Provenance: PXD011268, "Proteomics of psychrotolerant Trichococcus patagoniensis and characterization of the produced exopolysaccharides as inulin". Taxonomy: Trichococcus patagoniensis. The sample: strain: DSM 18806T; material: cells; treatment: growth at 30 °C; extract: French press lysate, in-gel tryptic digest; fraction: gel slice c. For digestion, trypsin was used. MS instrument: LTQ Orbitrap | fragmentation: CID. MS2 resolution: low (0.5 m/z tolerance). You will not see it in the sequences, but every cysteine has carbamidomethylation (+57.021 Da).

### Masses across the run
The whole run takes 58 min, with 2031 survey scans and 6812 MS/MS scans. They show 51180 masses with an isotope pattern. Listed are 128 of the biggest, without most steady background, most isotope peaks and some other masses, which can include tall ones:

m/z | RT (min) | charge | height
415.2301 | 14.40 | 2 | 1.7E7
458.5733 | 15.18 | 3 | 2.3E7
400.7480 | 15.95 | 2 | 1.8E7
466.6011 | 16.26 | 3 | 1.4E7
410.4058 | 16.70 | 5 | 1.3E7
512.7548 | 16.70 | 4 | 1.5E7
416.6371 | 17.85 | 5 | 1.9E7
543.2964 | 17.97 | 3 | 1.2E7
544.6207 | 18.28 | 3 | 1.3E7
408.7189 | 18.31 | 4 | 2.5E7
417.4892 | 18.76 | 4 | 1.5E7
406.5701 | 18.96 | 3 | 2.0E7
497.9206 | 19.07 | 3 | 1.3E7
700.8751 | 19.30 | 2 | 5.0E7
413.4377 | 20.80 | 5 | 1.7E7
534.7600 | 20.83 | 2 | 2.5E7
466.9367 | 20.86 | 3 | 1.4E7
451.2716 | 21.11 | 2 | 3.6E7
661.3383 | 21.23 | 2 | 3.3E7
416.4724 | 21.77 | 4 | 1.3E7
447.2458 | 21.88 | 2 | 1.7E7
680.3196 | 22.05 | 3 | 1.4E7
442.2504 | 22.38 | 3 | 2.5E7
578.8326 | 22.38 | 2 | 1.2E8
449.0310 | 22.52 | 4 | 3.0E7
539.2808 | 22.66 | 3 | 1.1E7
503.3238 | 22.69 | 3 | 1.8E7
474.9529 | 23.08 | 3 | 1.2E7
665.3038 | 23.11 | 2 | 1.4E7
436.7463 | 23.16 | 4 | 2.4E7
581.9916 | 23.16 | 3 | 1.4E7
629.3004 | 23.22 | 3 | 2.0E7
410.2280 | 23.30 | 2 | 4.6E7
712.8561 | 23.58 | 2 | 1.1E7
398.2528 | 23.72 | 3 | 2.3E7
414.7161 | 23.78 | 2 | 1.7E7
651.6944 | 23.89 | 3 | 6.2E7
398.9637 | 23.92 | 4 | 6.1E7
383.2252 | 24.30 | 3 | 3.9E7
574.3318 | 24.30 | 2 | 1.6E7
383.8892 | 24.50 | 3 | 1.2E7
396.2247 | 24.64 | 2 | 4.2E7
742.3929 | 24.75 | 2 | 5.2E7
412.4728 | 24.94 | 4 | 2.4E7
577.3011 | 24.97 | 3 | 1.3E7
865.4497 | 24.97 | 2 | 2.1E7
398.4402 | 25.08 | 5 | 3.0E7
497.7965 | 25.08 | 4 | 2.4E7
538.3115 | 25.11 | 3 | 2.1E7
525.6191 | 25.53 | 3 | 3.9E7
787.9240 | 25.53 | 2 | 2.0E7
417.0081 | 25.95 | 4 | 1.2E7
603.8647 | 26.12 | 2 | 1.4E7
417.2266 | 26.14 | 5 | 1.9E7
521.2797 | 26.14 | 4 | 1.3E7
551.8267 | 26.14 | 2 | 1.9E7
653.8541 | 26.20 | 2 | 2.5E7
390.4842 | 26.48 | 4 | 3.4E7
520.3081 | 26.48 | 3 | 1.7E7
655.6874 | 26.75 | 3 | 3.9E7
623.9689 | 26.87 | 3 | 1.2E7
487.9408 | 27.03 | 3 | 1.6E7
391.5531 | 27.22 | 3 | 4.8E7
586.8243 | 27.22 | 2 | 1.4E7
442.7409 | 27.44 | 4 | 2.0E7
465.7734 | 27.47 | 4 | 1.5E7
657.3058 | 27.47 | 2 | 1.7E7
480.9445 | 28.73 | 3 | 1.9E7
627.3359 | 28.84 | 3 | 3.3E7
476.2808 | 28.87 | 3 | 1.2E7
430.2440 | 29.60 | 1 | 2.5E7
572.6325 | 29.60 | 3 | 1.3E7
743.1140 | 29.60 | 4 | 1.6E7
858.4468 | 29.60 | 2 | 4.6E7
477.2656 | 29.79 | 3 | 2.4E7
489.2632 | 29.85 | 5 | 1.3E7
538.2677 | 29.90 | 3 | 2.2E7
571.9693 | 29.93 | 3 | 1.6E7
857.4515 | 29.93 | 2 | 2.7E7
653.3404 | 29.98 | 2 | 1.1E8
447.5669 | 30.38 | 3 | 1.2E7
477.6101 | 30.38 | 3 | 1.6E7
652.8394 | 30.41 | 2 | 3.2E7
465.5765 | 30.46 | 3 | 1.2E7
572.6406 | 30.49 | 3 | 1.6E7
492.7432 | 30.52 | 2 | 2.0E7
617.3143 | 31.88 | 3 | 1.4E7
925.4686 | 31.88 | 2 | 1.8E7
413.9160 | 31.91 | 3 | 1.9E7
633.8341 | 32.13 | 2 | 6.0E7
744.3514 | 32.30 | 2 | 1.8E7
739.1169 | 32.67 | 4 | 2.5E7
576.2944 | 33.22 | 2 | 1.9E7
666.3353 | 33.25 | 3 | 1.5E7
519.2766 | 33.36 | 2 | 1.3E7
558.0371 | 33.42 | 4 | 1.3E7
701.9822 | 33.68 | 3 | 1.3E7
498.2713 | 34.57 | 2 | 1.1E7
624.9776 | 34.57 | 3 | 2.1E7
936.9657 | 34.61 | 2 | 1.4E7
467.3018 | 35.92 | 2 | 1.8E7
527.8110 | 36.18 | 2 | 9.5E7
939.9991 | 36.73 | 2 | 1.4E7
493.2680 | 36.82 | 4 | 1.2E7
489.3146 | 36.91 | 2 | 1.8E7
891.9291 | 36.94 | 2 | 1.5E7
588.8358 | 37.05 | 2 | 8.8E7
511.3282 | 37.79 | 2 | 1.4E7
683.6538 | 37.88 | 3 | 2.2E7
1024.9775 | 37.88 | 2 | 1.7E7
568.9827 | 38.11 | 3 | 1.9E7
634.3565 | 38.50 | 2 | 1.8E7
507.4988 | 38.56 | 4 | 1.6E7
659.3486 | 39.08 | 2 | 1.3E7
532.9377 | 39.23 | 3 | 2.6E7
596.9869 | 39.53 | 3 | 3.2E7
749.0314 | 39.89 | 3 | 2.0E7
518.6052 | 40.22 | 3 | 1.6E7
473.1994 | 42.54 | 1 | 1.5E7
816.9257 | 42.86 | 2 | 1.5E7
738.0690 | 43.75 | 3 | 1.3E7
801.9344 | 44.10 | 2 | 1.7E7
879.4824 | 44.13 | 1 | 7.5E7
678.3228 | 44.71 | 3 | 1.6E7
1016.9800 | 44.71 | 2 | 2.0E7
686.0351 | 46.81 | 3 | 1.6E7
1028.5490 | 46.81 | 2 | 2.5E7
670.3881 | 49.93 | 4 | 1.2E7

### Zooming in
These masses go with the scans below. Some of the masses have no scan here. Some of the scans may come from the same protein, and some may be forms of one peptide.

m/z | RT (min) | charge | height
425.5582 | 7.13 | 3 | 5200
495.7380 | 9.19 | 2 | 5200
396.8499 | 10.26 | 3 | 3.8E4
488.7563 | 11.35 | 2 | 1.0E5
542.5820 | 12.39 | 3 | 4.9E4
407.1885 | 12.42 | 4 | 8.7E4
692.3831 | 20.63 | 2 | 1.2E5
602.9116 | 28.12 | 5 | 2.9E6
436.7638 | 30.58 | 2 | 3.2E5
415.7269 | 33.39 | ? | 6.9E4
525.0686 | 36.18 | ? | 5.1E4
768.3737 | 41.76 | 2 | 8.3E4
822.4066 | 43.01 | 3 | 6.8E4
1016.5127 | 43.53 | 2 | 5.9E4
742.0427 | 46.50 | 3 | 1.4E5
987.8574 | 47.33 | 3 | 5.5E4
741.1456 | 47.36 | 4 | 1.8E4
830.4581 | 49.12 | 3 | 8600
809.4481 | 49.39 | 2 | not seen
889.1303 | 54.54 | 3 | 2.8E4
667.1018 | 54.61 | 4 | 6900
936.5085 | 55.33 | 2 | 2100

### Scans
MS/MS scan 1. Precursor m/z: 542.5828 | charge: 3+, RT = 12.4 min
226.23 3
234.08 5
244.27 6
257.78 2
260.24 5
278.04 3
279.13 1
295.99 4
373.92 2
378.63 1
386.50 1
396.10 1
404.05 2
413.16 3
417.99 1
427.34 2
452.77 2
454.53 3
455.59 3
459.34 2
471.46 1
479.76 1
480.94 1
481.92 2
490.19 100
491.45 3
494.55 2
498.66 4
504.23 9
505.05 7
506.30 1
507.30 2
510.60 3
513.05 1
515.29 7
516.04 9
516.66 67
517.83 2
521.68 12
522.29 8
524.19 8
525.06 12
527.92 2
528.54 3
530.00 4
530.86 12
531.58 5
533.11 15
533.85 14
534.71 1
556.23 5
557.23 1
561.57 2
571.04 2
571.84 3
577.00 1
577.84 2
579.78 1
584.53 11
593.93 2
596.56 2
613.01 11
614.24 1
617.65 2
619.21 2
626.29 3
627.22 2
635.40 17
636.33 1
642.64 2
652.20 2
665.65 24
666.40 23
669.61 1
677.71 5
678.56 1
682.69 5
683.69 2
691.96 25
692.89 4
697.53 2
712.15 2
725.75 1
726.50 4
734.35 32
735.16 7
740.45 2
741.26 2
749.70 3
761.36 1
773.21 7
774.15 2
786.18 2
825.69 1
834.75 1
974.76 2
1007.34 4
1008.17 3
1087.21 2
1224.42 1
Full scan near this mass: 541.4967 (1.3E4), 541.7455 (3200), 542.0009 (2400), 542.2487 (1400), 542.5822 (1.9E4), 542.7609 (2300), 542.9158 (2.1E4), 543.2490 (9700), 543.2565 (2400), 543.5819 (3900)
Peak labels: 278.04 b(3)-H2O; 295.99 b(3); 490.19 y(11)^3; 504.23 y(8)^2; 507.30 b(8)^2; 584.53 y(9)^2; 613.01 y(5); 635.40 b(10)^2; 665.65 y(10)^2; 691.96 b(11)^2; 734.35 y(11)^2; 740.45 b(12)^2; 773.21 y(6); 774.15 y(6) M+1; 1007.34 y(8); 1008.17 y(8) M+1
Peptide call: GTHYCPHCQQLPK
Probability: 99%

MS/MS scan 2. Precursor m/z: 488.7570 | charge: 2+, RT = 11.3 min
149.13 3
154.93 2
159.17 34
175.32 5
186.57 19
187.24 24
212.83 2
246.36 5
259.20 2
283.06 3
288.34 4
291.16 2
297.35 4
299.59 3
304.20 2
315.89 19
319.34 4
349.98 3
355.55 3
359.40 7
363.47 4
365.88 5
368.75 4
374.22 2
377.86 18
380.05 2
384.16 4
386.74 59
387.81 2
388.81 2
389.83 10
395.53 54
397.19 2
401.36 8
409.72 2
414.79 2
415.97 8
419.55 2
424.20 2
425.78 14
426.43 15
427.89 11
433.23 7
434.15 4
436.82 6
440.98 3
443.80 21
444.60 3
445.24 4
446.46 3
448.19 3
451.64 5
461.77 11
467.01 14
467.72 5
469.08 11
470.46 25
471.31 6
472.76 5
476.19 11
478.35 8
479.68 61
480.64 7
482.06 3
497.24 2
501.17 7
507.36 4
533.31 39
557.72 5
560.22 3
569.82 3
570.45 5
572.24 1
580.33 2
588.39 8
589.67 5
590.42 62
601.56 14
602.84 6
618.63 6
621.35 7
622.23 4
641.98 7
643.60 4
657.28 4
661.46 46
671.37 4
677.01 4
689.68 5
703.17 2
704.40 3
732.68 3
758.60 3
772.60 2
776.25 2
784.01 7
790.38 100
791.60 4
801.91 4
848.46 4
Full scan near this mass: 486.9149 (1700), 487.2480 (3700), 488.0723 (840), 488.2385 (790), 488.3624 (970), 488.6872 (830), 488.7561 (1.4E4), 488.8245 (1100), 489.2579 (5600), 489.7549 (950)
Peak labels: 159.17 a(2); 187.24 b(2); 315.89 b(3); 395.53 y(8)^2; 476.19 y(4); 479.68 precursor-H2O^2; 501.17 b(6); 533.31 y(5); 588.39 b(7); 590.42 y(6); 661.46 y(7); 671.37 b(8)-H2O; 790.38 y(8)
Peptide call: SVEAGGSTIR
Probability: 99%

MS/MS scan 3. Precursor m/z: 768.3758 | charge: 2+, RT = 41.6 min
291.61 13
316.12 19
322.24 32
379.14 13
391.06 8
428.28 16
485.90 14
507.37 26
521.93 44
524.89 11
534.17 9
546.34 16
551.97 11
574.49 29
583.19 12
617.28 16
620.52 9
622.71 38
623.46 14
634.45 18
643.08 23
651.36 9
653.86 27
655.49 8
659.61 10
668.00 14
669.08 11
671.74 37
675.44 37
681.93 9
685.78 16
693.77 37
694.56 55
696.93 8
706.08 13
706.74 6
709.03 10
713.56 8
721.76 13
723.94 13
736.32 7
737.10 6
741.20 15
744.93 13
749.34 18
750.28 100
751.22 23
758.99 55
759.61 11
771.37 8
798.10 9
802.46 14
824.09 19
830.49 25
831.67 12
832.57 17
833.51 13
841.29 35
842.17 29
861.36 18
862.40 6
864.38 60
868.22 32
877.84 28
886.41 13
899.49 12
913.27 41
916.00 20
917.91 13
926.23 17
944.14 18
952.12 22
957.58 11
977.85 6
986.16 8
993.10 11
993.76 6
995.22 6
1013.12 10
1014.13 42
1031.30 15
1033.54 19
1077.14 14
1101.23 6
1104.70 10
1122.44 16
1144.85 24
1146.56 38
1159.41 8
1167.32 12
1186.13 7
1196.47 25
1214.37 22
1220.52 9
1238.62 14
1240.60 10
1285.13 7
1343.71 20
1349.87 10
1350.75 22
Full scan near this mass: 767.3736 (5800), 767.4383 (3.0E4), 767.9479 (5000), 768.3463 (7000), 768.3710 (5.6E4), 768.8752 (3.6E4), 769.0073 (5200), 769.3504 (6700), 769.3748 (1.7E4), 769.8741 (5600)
Peak labels: 322.24 y(2); 521.93 y(4); 694.56 y(6); 758.99 precursor-H2O^2; 864.38 y(8); 913.27 b(8); 1014.13 b(9); 1101.23 b(10); 1122.44 y(10); 1196.47 b(11)-H2O; 1214.37 b(11)
Peptide call: SYYEEGIATSLFR
Probability: 99%

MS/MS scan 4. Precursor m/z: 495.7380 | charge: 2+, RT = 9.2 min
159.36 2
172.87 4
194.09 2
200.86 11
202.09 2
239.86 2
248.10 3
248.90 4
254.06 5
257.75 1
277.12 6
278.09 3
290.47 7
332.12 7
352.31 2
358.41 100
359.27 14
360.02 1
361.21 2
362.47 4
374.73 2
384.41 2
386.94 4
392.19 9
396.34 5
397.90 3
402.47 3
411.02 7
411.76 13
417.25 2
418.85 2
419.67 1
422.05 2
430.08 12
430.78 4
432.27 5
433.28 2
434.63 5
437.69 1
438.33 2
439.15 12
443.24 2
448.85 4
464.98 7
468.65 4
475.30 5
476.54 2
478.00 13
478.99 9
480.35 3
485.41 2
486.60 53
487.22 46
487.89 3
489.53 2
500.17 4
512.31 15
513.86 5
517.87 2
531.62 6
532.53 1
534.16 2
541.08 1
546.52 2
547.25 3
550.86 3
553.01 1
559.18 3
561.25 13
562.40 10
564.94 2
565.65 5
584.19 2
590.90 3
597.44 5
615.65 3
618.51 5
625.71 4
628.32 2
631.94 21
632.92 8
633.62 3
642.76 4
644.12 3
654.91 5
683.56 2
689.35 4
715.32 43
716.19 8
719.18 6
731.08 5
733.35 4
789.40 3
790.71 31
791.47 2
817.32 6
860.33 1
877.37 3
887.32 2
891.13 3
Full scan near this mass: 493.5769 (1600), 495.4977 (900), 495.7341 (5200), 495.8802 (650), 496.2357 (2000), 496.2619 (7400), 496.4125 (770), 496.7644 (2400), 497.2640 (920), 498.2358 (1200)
Peak labels: 200.86 b(2); 254.06 y(2)-H2O; 430.08 b(5); 432.27 y(3); 433.28 y(3) M+1; 439.15 y(8)^2; 486.60 precursor-H2O^2; 559.18 b(6); 561.25 y(4); 631.94 y(5); 632.92 y(5) M+1; 719.18 b(7); 733.35 y(6); 877.37 y(8)
Peptide call: ISGTAECPR
Probability: 99%

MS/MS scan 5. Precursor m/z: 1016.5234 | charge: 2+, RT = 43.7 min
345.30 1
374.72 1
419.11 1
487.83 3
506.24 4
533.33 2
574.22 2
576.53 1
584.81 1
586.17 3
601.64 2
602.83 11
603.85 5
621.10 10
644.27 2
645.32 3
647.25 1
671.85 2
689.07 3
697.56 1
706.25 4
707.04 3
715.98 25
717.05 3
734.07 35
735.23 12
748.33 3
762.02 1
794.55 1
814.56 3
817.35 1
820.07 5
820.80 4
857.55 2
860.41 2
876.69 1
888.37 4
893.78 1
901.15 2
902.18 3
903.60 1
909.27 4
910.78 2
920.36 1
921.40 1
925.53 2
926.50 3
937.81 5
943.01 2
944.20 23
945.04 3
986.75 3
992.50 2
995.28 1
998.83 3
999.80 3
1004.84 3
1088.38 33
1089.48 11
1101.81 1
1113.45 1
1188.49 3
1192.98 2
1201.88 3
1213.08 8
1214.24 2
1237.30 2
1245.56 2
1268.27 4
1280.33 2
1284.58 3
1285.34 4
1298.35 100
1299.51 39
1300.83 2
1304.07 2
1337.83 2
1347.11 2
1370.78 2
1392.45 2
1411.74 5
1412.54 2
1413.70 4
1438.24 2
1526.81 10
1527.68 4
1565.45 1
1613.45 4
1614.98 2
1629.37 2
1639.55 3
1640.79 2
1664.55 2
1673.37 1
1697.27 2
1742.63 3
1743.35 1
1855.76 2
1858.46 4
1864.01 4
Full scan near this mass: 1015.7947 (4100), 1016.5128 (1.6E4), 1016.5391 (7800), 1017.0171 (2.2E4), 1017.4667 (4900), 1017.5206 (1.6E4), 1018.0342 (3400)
Peak labels: 506.24 b(5); 602.83 b(6)-H2O; 603.85 b(6)-H2O M+1; 621.10 b(6); 715.98 b(7)-H2O; 717.05 b(7)-H2O M+1; 734.07 b(7); 735.23 b(7) M+1; 748.33 y(6); 926.50 b(9)-H2O; 944.20 b(9); 945.04 b(9) M+1; 1088.38 y(10); 1089.48 y(10) M+1; 1284.58 b(13); 1298.35 y(12); 1299.51 y(12) M+1; 1411.74 y(13); 1413.70 b(14); 1526.81 y(14); 1527.68 y(14) M+1; 1639.55 y(15); 1742.63 b(17); 1855.76 y(17)-H2O
Peptide call: SAAYLDLPLPATAESIEDR
Probability: 99%

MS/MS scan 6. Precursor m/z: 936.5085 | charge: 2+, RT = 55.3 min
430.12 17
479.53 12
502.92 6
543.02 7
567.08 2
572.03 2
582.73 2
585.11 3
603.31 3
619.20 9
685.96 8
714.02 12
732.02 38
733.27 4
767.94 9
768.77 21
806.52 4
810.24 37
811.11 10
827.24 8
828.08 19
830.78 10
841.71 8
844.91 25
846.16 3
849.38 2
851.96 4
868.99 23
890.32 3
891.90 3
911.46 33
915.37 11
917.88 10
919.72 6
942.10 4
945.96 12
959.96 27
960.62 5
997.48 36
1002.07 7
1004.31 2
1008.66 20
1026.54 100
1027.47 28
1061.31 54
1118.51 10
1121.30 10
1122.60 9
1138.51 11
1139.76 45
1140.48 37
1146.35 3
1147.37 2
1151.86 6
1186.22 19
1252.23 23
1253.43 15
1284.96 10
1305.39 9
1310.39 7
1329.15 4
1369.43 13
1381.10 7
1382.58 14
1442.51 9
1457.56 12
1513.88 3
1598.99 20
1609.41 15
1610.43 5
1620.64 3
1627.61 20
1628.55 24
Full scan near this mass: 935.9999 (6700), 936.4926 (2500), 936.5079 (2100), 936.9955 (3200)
Peak labels: 430.12 y(3); 543.02 y(4); 619.20 b(6); 714.02 b(7)-H2O; 732.02 b(7); 810.24 y(7); 811.11 y(7) M+1; 827.24 b(8)-H2O; 911.46 y(8); 942.10 b(9)-H2O; 1026.54 y(9); 1027.47 y(9) M+1; 1061.31 b(10); 1139.76 y(10); 1140.48 b(11)-H2O; 1310.39 b(13)-H2O; 1627.61 b(15); 1628.55 b(15) M+1
Peptide call: IGGDFELLDTPGILWPK isolated at M+1
Probability: 99%

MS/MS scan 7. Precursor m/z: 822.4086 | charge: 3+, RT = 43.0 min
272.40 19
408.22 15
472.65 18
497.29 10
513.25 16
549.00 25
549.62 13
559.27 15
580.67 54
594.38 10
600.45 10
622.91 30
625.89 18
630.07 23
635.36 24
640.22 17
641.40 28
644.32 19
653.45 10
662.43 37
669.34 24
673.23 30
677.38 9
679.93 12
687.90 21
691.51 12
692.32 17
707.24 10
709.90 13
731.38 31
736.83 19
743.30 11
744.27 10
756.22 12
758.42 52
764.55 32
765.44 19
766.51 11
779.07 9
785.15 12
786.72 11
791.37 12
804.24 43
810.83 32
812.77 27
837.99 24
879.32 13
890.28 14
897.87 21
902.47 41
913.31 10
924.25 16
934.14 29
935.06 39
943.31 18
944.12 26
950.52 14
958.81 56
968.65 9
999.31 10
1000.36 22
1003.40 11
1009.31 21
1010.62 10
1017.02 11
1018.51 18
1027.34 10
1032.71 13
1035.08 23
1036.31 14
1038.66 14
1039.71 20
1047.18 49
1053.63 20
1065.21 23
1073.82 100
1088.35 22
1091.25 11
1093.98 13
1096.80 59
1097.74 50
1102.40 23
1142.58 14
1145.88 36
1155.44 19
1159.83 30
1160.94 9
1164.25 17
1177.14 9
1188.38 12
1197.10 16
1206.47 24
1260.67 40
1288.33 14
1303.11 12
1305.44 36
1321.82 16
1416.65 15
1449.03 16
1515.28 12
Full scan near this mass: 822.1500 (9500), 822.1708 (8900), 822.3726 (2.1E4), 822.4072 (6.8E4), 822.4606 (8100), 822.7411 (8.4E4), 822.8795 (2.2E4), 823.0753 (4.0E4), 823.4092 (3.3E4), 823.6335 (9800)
Peak labels: 549.00 y(5); 580.67 b(10)^2; 630.07 b(11)^2; 653.45 y(12)^2; 687.90 b(12)^2; 709.90 y(13)^2; 791.37 y(7); 837.99 b(15)^2; 902.47 b(16)^2; 934.14 b(8); 958.81 b(17)^2; 1009.31 b(18)^2 or y(18)-H2O^2; 1018.51 y(18)^2; 1047.18 b(9); 1073.82 b(19)^2; 1091.25 y(10); 1102.40 b(20)^2; 1145.88 b(21)^2; 1206.47 y(11); 1305.44 y(12)
Peptide call: ADKDVYELLLVDGNEEITEGSR
Probability: 99%

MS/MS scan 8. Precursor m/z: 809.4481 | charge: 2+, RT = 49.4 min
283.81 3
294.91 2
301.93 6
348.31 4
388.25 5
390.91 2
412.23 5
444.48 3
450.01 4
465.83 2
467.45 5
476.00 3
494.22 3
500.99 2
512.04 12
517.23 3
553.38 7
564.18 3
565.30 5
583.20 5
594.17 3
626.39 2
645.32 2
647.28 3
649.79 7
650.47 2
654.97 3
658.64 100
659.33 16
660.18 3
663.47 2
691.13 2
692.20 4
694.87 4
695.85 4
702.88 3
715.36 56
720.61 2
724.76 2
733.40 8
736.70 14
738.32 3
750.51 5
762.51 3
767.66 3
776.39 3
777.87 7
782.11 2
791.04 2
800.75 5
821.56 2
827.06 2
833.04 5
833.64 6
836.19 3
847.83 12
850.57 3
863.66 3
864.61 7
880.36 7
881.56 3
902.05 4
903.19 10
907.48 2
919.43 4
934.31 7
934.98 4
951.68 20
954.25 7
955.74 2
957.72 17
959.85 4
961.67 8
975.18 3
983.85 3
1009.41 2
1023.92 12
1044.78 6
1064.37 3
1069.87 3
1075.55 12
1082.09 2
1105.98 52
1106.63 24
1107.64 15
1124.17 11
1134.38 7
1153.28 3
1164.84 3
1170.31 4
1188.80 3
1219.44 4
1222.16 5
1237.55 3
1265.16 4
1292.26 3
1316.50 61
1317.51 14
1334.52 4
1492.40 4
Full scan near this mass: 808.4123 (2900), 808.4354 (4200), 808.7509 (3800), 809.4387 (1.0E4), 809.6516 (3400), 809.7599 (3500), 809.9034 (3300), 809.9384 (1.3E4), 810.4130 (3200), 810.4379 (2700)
Peak labels: 301.93 b(3); 494.22 b(5)-H2O; 512.04 b(5); 658.64 y(12)^2; 715.36 y(13)^2; 738.32 b(7); 880.36 y(8); 1106.63 y(10); 1107.64 y(10) M+1; 1219.44 y(11); 1316.50 y(12); 1317.51 y(12) M+1
Peptide call: TSLPLPETIAETFAK
Probability: 98%

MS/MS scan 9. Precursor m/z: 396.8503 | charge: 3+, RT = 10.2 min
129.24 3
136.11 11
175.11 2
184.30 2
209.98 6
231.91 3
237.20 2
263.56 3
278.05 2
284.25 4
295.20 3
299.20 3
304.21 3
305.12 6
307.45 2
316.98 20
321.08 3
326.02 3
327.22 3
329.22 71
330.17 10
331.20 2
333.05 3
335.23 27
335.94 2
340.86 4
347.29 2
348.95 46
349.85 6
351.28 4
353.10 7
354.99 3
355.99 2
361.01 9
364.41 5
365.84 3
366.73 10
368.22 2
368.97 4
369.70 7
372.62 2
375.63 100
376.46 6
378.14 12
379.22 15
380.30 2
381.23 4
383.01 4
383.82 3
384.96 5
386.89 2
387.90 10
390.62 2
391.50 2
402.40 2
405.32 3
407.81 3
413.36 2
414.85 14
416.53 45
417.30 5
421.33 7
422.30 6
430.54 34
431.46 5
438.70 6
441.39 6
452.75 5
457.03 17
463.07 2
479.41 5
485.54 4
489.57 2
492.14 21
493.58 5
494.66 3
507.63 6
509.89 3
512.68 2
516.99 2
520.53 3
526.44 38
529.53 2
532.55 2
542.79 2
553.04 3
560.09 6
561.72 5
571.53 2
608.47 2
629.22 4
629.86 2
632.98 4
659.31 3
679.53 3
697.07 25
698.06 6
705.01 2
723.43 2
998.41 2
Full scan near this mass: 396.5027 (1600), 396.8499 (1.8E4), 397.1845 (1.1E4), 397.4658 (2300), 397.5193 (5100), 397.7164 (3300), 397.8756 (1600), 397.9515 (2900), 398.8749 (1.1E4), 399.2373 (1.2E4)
Peak labels: 136.11 imm Y; 329.22 y(3); 348.95 b(5)^2; 379.22 y(6)^2; 430.54 b(6)^2; 492.14 y(4); 526.44 y(8)^2; 560.09 b(4); 629.22 y(5); 697.07 b(5); 698.06 b(5) M+1
Peptide call: HFM(ox)QHYPGR
Probability: 99%

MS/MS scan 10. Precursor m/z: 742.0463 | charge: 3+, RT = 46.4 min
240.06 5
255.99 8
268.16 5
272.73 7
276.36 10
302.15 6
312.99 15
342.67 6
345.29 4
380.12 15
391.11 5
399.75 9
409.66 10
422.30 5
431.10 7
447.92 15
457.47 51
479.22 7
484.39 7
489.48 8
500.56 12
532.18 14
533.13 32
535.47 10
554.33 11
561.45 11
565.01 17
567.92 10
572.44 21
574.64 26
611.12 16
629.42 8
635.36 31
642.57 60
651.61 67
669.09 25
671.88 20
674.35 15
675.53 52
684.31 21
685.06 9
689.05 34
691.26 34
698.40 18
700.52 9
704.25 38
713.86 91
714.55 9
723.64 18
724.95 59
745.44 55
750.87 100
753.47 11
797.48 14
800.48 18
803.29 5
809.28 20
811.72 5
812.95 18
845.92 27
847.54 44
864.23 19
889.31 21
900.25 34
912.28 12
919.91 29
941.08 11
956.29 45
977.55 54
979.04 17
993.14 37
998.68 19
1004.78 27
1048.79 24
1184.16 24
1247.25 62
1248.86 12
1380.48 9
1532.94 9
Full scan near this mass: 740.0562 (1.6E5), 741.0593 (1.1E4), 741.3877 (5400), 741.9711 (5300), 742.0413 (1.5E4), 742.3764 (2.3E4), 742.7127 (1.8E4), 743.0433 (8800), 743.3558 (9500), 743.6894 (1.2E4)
Peak labels: -
Peptide call: not identified

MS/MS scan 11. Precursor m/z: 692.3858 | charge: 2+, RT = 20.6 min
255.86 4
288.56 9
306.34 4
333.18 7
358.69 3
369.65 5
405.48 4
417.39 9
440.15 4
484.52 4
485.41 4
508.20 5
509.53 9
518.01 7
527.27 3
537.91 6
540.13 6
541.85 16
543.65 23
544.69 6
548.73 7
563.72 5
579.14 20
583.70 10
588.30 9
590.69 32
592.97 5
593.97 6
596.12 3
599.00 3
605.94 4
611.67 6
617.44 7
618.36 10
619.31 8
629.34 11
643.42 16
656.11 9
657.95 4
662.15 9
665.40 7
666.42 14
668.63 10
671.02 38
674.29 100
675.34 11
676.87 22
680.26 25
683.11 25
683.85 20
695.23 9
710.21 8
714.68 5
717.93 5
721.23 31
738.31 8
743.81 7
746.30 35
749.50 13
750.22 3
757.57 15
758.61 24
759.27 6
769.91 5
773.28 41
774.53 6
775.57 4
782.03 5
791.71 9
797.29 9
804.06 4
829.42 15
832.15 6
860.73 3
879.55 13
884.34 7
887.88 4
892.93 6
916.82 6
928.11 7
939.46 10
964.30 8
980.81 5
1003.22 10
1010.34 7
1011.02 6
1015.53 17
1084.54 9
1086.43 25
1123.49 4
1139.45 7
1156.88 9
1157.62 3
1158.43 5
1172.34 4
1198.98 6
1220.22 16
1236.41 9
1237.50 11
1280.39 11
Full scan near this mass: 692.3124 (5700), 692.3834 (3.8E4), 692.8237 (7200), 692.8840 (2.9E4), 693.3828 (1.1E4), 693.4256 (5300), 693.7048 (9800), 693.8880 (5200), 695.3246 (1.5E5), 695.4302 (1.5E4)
Peak labels: 543.65 y(10)^2; 579.14 y(11)^2; 617.44 y(5); 674.29 y(6); 675.34 y(6) M+1; 683.11 precursor-H2O^2; 710.21 b(7); 749.50 b(8)-H2O; 773.28 y(7); 884.34 y(8)-NH3; 1010.34 b(10); 1015.53 y(9); 1086.43 y(10); 1139.45 y(11)-H2O; 1157.62 y(11); 1237.50 b(12)
Peptide call: LIAANQVGDQNLK
Probability: 99%

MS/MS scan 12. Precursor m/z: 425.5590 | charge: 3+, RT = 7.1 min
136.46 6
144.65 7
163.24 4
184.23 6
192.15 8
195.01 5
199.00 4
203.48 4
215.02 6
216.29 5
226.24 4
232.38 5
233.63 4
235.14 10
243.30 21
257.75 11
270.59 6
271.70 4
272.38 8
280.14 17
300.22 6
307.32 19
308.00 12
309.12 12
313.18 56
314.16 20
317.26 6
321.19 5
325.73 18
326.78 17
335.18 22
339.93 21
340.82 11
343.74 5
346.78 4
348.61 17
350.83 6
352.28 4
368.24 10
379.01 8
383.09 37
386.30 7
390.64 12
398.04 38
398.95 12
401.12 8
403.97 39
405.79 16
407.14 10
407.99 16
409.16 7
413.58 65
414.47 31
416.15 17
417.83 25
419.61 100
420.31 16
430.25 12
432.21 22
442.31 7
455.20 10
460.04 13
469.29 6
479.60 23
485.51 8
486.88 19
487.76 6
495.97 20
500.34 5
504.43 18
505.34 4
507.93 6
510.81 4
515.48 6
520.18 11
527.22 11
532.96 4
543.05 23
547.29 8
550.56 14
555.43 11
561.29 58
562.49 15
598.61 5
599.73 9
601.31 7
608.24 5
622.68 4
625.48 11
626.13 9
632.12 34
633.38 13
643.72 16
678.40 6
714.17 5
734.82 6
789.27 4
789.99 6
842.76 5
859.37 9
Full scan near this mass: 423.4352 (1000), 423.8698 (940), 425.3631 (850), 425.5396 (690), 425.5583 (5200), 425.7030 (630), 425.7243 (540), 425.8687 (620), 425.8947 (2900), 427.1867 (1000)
Relative to scan 4, this peptide measures about 284.19 Da heavier. Recurring here: scan 4's y(3), y(4) and y(5).
Peak labels: 243.30 b(4)^2; 313.18 b(6)-H2O^2; 398.04 b(3); 398.95 b(3) M+1; 419.61 precursor-H2O^3; 432.21 y(3); 495.97 y(9)^2; 561.29 y(4); 562.49 y(4) M+1; 632.12 y(5)
Peptide call: RKISGTAECPR
Probability: 98%

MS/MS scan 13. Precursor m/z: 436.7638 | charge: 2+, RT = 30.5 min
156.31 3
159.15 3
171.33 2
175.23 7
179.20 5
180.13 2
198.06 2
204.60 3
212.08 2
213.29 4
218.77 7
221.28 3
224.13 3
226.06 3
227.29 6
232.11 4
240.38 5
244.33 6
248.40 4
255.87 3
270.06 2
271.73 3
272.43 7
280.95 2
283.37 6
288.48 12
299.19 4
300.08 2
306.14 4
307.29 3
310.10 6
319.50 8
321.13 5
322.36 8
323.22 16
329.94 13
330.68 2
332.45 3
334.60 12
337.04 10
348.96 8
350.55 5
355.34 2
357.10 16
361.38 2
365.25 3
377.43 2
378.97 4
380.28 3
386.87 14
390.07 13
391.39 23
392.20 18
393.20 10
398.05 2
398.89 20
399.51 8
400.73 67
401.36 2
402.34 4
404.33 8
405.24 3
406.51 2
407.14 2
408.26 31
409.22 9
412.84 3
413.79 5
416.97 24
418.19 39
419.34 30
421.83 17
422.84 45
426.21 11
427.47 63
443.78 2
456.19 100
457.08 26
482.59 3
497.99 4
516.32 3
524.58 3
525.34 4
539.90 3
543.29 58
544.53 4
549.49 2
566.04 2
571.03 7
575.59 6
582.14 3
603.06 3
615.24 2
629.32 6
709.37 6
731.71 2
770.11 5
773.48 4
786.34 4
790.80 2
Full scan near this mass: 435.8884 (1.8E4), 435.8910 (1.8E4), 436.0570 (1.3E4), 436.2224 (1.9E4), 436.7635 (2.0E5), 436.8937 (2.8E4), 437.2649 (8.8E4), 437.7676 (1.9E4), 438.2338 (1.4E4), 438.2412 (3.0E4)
Peak labels: -
Peptide call: no reliable match

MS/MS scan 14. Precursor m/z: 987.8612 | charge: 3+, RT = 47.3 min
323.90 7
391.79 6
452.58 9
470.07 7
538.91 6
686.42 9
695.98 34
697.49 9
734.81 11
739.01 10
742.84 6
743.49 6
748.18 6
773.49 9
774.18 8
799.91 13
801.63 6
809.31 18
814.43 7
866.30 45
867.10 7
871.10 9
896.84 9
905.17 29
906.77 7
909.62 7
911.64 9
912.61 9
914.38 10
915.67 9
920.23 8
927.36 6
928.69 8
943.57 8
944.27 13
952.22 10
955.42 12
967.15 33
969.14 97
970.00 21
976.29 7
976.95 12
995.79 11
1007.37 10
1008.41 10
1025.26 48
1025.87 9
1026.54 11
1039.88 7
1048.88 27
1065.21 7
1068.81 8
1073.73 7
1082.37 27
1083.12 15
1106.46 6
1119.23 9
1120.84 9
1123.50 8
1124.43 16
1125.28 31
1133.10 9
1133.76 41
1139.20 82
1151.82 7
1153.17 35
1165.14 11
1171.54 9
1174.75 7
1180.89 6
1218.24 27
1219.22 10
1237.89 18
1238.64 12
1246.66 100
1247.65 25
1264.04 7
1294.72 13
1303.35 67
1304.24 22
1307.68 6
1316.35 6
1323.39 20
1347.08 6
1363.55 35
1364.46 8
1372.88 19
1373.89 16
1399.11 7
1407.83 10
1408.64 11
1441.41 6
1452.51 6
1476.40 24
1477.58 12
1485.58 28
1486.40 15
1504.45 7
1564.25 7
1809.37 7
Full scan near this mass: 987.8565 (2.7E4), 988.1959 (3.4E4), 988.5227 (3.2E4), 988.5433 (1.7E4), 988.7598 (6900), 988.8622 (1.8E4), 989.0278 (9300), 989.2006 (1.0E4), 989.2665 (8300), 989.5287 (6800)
Peak labels: 470.07 b(5); 695.98 y(6); 739.01 b(15)^2; 773.49 b(16)-H2O^2; 799.91 y(14)^2; 809.31 y(7); 866.30 y(8); 867.10 y(8) M+1; 905.17 y(16)^2; 906.77 y(25)^3; 969.14 y(17)^2; 1007.37 b(11)-H2O; 1025.87 y(18)^2; 1048.88 b(20)^2; 1082.37 y(19)^2; 1106.46 y(10)-H2O; 1124.43 y(10); 1133.76 b(22)^2; 1139.20 y(20)^2; 1174.75 y(21)^2; 1218.24 y(22)^2; 1238.64 y(11); 1246.66 y(23)^2; 1303.35 y(24)^2; 1323.39 b(25)^2; 1363.55 b(14); 1364.46 b(14) M+1; 1372.88 b(26)^2; 1399.11 b(27)-H2O^2; 1408.64 b(27)^2; 1485.58 y(13); 1486.40 y(13) M+1
Peptide call: VSGILGSALNIKPIISCNEEGIYDTVAK
Probability: 99%

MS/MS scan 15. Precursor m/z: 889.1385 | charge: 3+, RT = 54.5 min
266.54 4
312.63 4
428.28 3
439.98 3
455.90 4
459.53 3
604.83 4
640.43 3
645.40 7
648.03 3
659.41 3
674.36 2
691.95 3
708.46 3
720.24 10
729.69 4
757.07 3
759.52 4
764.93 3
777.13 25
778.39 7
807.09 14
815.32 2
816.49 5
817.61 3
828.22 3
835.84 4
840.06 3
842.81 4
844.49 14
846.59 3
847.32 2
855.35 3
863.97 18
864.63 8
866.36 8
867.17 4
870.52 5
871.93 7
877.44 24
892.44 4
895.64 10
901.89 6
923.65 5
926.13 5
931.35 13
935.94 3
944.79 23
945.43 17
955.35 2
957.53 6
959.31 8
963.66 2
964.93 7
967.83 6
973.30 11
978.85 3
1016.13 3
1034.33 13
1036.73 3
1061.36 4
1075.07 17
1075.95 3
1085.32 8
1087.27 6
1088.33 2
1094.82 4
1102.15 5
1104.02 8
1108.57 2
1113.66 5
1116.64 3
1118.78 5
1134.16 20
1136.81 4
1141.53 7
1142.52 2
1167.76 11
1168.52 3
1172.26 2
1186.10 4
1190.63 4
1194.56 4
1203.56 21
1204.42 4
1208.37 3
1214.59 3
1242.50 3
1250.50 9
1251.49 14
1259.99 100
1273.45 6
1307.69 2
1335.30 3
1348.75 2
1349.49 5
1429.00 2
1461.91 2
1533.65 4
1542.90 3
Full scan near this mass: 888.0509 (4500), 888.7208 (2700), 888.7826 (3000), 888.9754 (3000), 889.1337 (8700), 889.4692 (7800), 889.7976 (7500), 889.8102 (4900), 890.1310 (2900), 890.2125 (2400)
Peak labels: 720.24 y(6); 777.13 y(7); 863.97 y(8); 895.64 y(18)^2; 944.79 b(19)^2; 959.31 y(9)-H2O; 973.30 b(20)^2; 1034.33 y(10); 1087.27 b(10); 1088.33 b(10) M+1; 1104.02 b(22)^2; 1167.76 b(23)^2 or y(23)-H2O^2; 1203.56 b(24)^2 or y(24)-H2O^2; 1208.37 y(12); 1251.49 b(25)-NH3^2 or b(25)-H2O^2; 1259.99 b(25)^2; 1273.45 b(12)
Peptide call: IKADGFDQVIVSAISSGLSGTCQAIK
Probability: 99%

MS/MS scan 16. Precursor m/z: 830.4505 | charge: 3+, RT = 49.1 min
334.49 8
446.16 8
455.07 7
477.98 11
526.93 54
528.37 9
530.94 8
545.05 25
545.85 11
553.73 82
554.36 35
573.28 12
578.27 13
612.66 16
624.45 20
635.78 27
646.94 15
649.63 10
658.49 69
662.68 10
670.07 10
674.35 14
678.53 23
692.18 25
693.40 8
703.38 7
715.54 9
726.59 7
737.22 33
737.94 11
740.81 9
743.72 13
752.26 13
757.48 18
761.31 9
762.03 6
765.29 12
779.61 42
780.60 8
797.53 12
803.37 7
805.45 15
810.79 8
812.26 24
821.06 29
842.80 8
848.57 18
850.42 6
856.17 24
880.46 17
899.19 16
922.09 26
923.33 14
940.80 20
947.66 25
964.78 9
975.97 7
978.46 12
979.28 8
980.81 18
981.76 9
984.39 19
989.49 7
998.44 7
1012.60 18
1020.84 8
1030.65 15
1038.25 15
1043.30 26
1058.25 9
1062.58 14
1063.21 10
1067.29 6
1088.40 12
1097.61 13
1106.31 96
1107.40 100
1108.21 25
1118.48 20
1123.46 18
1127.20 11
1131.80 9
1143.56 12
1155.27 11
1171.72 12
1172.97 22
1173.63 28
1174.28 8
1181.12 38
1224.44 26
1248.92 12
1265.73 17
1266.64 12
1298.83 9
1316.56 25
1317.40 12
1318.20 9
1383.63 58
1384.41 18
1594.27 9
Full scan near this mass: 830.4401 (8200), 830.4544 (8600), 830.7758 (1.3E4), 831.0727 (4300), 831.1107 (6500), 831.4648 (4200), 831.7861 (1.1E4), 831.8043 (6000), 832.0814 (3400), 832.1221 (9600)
Against scan 8, this peptide measures about 871.45 Da heavier. Recurring here: scan 8's y(8), y(10), y(12), y(12)^2 and y(13)^2. Moved by the same mass: scan 8's b(3) to 1173.63 (b(10) here), b(5) to 1383.63 (b(12) here).
Peak labels: 530.94 b(9)^2; 553.73 y(10)^2; 635.78 b(11)^2; 658.49 y(12)^2; 692.18 b(12)^2; 715.54 y(13)^2; 740.81 b(13)^2; 761.31 y(7)-H2O; 779.61 y(7); 780.60 y(7) M+1; 805.45 b(14)^2; 856.17 b(15)^2; 880.46 y(8); 922.09 y(17)^2; 978.46 y(18)^2; 1012.60 b(18)^2; 1043.30 y(19)^2 or b(9)-NH3; 1063.21 b(19)^2; 1106.31 y(10); 1107.40 y(20)^2; 1171.72 y(21)^2; 1173.63 b(10); 1316.56 y(12); 1317.40 y(12) M+1; 1383.63 b(12)
Peptide call: FQEEIPKTSLPLPETIAETFAK
Probability: 99%

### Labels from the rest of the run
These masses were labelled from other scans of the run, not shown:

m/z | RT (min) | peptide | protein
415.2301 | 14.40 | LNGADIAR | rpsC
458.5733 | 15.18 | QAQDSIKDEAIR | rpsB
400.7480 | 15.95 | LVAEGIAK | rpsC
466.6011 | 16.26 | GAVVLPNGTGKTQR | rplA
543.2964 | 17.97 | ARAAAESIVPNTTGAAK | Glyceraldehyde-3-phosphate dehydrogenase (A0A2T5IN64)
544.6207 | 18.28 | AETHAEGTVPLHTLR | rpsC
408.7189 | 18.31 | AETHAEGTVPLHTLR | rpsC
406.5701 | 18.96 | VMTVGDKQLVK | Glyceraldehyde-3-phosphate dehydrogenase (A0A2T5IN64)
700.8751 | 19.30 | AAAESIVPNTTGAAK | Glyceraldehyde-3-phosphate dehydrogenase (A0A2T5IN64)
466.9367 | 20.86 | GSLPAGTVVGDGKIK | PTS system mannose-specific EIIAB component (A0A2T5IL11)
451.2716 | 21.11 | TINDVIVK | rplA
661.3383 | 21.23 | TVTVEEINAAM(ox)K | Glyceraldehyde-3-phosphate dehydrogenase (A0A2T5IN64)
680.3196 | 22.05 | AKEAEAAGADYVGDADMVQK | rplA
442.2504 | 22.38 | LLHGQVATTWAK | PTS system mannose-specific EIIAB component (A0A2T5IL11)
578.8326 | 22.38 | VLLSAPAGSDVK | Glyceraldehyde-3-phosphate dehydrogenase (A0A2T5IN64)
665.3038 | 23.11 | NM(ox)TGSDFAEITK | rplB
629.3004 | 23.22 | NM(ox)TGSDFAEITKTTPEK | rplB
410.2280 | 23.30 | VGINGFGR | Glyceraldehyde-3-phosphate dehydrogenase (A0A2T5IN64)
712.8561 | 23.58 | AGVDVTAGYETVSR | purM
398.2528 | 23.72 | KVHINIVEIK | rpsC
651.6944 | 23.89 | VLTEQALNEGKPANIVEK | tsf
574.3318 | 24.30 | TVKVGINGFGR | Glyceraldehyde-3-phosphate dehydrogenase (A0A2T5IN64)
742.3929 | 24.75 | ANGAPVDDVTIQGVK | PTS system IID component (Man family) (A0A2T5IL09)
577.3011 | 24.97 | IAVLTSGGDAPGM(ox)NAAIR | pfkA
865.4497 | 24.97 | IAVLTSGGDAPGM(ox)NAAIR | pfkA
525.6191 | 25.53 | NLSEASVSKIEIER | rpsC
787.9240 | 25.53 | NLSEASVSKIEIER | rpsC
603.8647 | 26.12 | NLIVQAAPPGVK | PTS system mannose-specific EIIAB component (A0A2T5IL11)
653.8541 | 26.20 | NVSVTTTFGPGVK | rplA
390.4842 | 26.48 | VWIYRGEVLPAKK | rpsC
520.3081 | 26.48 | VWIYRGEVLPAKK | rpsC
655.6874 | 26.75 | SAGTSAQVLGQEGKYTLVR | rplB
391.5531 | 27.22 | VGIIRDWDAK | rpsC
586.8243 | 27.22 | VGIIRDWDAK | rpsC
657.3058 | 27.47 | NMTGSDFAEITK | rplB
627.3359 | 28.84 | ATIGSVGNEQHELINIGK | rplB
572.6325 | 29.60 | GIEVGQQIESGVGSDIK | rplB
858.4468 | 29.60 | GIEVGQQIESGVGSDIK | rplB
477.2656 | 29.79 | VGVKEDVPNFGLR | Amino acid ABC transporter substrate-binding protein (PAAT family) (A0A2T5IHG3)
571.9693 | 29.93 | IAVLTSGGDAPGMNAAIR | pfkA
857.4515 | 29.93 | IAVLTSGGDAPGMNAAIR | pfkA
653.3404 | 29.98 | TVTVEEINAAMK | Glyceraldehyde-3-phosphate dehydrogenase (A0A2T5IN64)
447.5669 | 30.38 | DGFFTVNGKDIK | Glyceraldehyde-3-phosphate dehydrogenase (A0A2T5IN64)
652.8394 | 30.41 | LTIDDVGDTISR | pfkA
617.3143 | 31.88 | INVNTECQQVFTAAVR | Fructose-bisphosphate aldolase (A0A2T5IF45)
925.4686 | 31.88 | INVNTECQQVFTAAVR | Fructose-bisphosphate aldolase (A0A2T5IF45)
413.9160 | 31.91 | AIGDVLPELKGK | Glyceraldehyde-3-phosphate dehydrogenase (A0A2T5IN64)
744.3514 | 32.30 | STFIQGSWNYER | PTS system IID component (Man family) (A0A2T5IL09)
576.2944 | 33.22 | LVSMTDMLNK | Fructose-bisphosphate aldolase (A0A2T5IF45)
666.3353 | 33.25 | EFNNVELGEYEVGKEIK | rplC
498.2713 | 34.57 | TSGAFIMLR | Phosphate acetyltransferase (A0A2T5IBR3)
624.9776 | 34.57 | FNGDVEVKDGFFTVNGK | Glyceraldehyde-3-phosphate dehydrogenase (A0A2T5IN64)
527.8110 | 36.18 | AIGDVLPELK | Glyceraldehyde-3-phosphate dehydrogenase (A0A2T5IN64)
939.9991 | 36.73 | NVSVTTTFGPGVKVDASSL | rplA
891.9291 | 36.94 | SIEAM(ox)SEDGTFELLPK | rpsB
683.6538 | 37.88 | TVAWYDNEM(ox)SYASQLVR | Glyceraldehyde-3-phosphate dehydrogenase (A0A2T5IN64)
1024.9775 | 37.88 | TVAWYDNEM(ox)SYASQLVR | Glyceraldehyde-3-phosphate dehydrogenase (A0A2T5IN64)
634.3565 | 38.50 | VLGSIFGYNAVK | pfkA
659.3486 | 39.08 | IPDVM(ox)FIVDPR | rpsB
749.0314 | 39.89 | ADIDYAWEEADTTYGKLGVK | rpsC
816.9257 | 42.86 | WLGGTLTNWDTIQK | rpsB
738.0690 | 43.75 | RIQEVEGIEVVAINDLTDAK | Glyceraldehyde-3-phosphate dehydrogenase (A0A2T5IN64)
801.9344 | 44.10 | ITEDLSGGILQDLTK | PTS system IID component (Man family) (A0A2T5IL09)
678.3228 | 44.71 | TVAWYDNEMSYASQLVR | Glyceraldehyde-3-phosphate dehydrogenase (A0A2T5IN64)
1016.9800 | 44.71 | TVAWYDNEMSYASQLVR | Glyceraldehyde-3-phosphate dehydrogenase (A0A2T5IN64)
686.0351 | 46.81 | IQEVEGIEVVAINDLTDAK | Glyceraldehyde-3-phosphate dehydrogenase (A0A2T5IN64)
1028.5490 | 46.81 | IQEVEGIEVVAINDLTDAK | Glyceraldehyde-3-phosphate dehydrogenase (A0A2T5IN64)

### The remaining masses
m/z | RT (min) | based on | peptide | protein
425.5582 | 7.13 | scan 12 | RKISGTAECPR | rplR
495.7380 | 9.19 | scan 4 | ISGTAECPR | rplR
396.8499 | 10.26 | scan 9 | HFM(ox)QHYPGR | Ribosome biogenesis GTPase A (A0A2T5IKU9)
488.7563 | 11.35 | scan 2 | SVEAGGSTIR | mutM
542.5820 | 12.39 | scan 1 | GTHYCPHCQQLPK | mutM
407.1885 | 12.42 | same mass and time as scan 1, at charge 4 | GTHYCPHCQQLPK | mutM
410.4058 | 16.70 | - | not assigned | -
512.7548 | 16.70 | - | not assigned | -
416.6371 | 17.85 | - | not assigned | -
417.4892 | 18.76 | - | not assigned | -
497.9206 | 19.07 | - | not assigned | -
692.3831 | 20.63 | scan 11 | LIAANQVGDQNLK | Branched-chain amino acid aminotransferase (A0A2T5IAU0)
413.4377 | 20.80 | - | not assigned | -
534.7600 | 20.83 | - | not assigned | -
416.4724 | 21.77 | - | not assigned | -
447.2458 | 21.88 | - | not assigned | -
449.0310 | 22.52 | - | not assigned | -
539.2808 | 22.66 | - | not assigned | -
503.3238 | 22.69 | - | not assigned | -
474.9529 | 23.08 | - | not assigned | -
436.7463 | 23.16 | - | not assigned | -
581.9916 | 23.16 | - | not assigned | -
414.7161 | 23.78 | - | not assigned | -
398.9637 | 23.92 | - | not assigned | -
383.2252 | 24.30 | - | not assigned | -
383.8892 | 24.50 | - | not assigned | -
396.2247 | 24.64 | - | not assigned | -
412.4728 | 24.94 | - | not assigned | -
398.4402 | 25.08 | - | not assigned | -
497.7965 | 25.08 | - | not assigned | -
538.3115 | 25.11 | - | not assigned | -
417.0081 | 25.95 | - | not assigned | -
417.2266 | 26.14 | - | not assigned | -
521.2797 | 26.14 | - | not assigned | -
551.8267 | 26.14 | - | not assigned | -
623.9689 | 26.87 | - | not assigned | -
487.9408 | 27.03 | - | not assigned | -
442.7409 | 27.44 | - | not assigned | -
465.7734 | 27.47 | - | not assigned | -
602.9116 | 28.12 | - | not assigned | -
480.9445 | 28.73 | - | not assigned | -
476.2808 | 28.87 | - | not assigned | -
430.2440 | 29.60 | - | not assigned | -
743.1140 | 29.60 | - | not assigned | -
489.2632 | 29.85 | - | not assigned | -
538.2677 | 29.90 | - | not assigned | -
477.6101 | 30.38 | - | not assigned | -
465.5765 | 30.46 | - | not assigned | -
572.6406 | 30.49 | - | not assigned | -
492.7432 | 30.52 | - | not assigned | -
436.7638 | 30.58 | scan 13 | not assigned | -
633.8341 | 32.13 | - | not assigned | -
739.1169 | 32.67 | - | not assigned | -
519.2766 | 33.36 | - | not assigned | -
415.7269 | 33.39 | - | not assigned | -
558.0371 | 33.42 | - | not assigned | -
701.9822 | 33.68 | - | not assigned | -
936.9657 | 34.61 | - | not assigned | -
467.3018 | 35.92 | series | likely a PEG-type polymer or detergent, in a series with steps of C2H4O | -
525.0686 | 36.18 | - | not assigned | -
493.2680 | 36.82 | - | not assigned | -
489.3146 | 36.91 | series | likely a PEG-type polymer or detergent, in a series with steps of C2H4O | -
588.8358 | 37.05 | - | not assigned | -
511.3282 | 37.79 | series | likely a PEG-type polymer or detergent, in a series with steps of C2H4O | -
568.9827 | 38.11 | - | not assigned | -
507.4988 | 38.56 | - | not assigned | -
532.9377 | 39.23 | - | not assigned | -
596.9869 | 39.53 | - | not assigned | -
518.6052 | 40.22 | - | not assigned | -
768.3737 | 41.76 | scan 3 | SYYEEGIATSLFR | Branched-chain amino acid aminotransferase (A0A2T5IAU0)
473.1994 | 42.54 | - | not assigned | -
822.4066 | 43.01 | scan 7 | ADKDVYELLLVDGNEEITEGSR | Branched-chain amino acid aminotransferase (A0A2T5IAU0)
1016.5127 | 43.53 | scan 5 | SAAYLDLPLPATAESIEDR | Branched-chain amino acid aminotransferase (A0A2T5IAU0)
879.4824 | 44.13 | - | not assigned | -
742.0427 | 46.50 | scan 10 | not assigned | -
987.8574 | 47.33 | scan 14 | VSGILGSALNIKPIISCNEEGIYDTVAK | DegV family protein with EDD domain (A0A2T5IDA6)
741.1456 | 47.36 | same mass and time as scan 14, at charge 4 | VSGILGSALNIKPIISCNEEGIYDTVAK | DegV family protein with EDD domain (A0A2T5IDA6)
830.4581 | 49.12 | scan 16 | FQEEIPKTSLPLPETIAETFAK | DegV family protein with EDD domain (A0A2T5IDA6)
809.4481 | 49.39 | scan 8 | TSLPLPETIAETFAK | DegV family protein with EDD domain (A0A2T5IDA6)
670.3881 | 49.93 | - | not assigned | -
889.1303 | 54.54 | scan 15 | IKADGFDQVIVSAISSGLSGTCQAIK | DegV family protein with EDD domain (A0A2T5IDA6)
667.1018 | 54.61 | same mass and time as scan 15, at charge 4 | IKADGFDQVIVSAISSGLSGTCQAIK | DegV family protein with EDD domain (A0A2T5IDA6)
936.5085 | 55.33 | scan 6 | IGGDFELLDTPGILWPK isolated at M+1 | Ribosome biogenesis GTPase A (A0A2T5IKU9)

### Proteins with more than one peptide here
- Scans 1 and 2: 2 peptides of Formamidopyrimidine-DNA glycosylase (mutM, A0A2T5IQX8). These scans cover residues 214-223 and 265-277 of its 294 residues.
- Scans 3, 5, 7 and 11: 4 peptides of Branched-chain amino acid aminotransferase (C8U37_12511, A0A2T5IAU0). These scans cover residues 56-74, 78-90, 116-128 and 152-173 of its 276 residues.
- Scans 4 and 12: 2 peptides of Large ribosomal subunit protein uL18 (rplR, A0A2T5IP88). These scans cover residues 20-30 of its 118 residues.
- Scans 6 and 9: 2 peptides of Ribosome biogenesis GTPase A (C8U37_10814, A0A2T5IKU9). These scans cover residues 165-181 and 214-222 of its 292 residues.
- Scans 8, 14, 15 and 16: 4 peptides of DegV family protein with EDD domain (C8U37_12034, A0A2T5IDA6). These scans cover residues 56-103 and 178-205 of its 287 residues.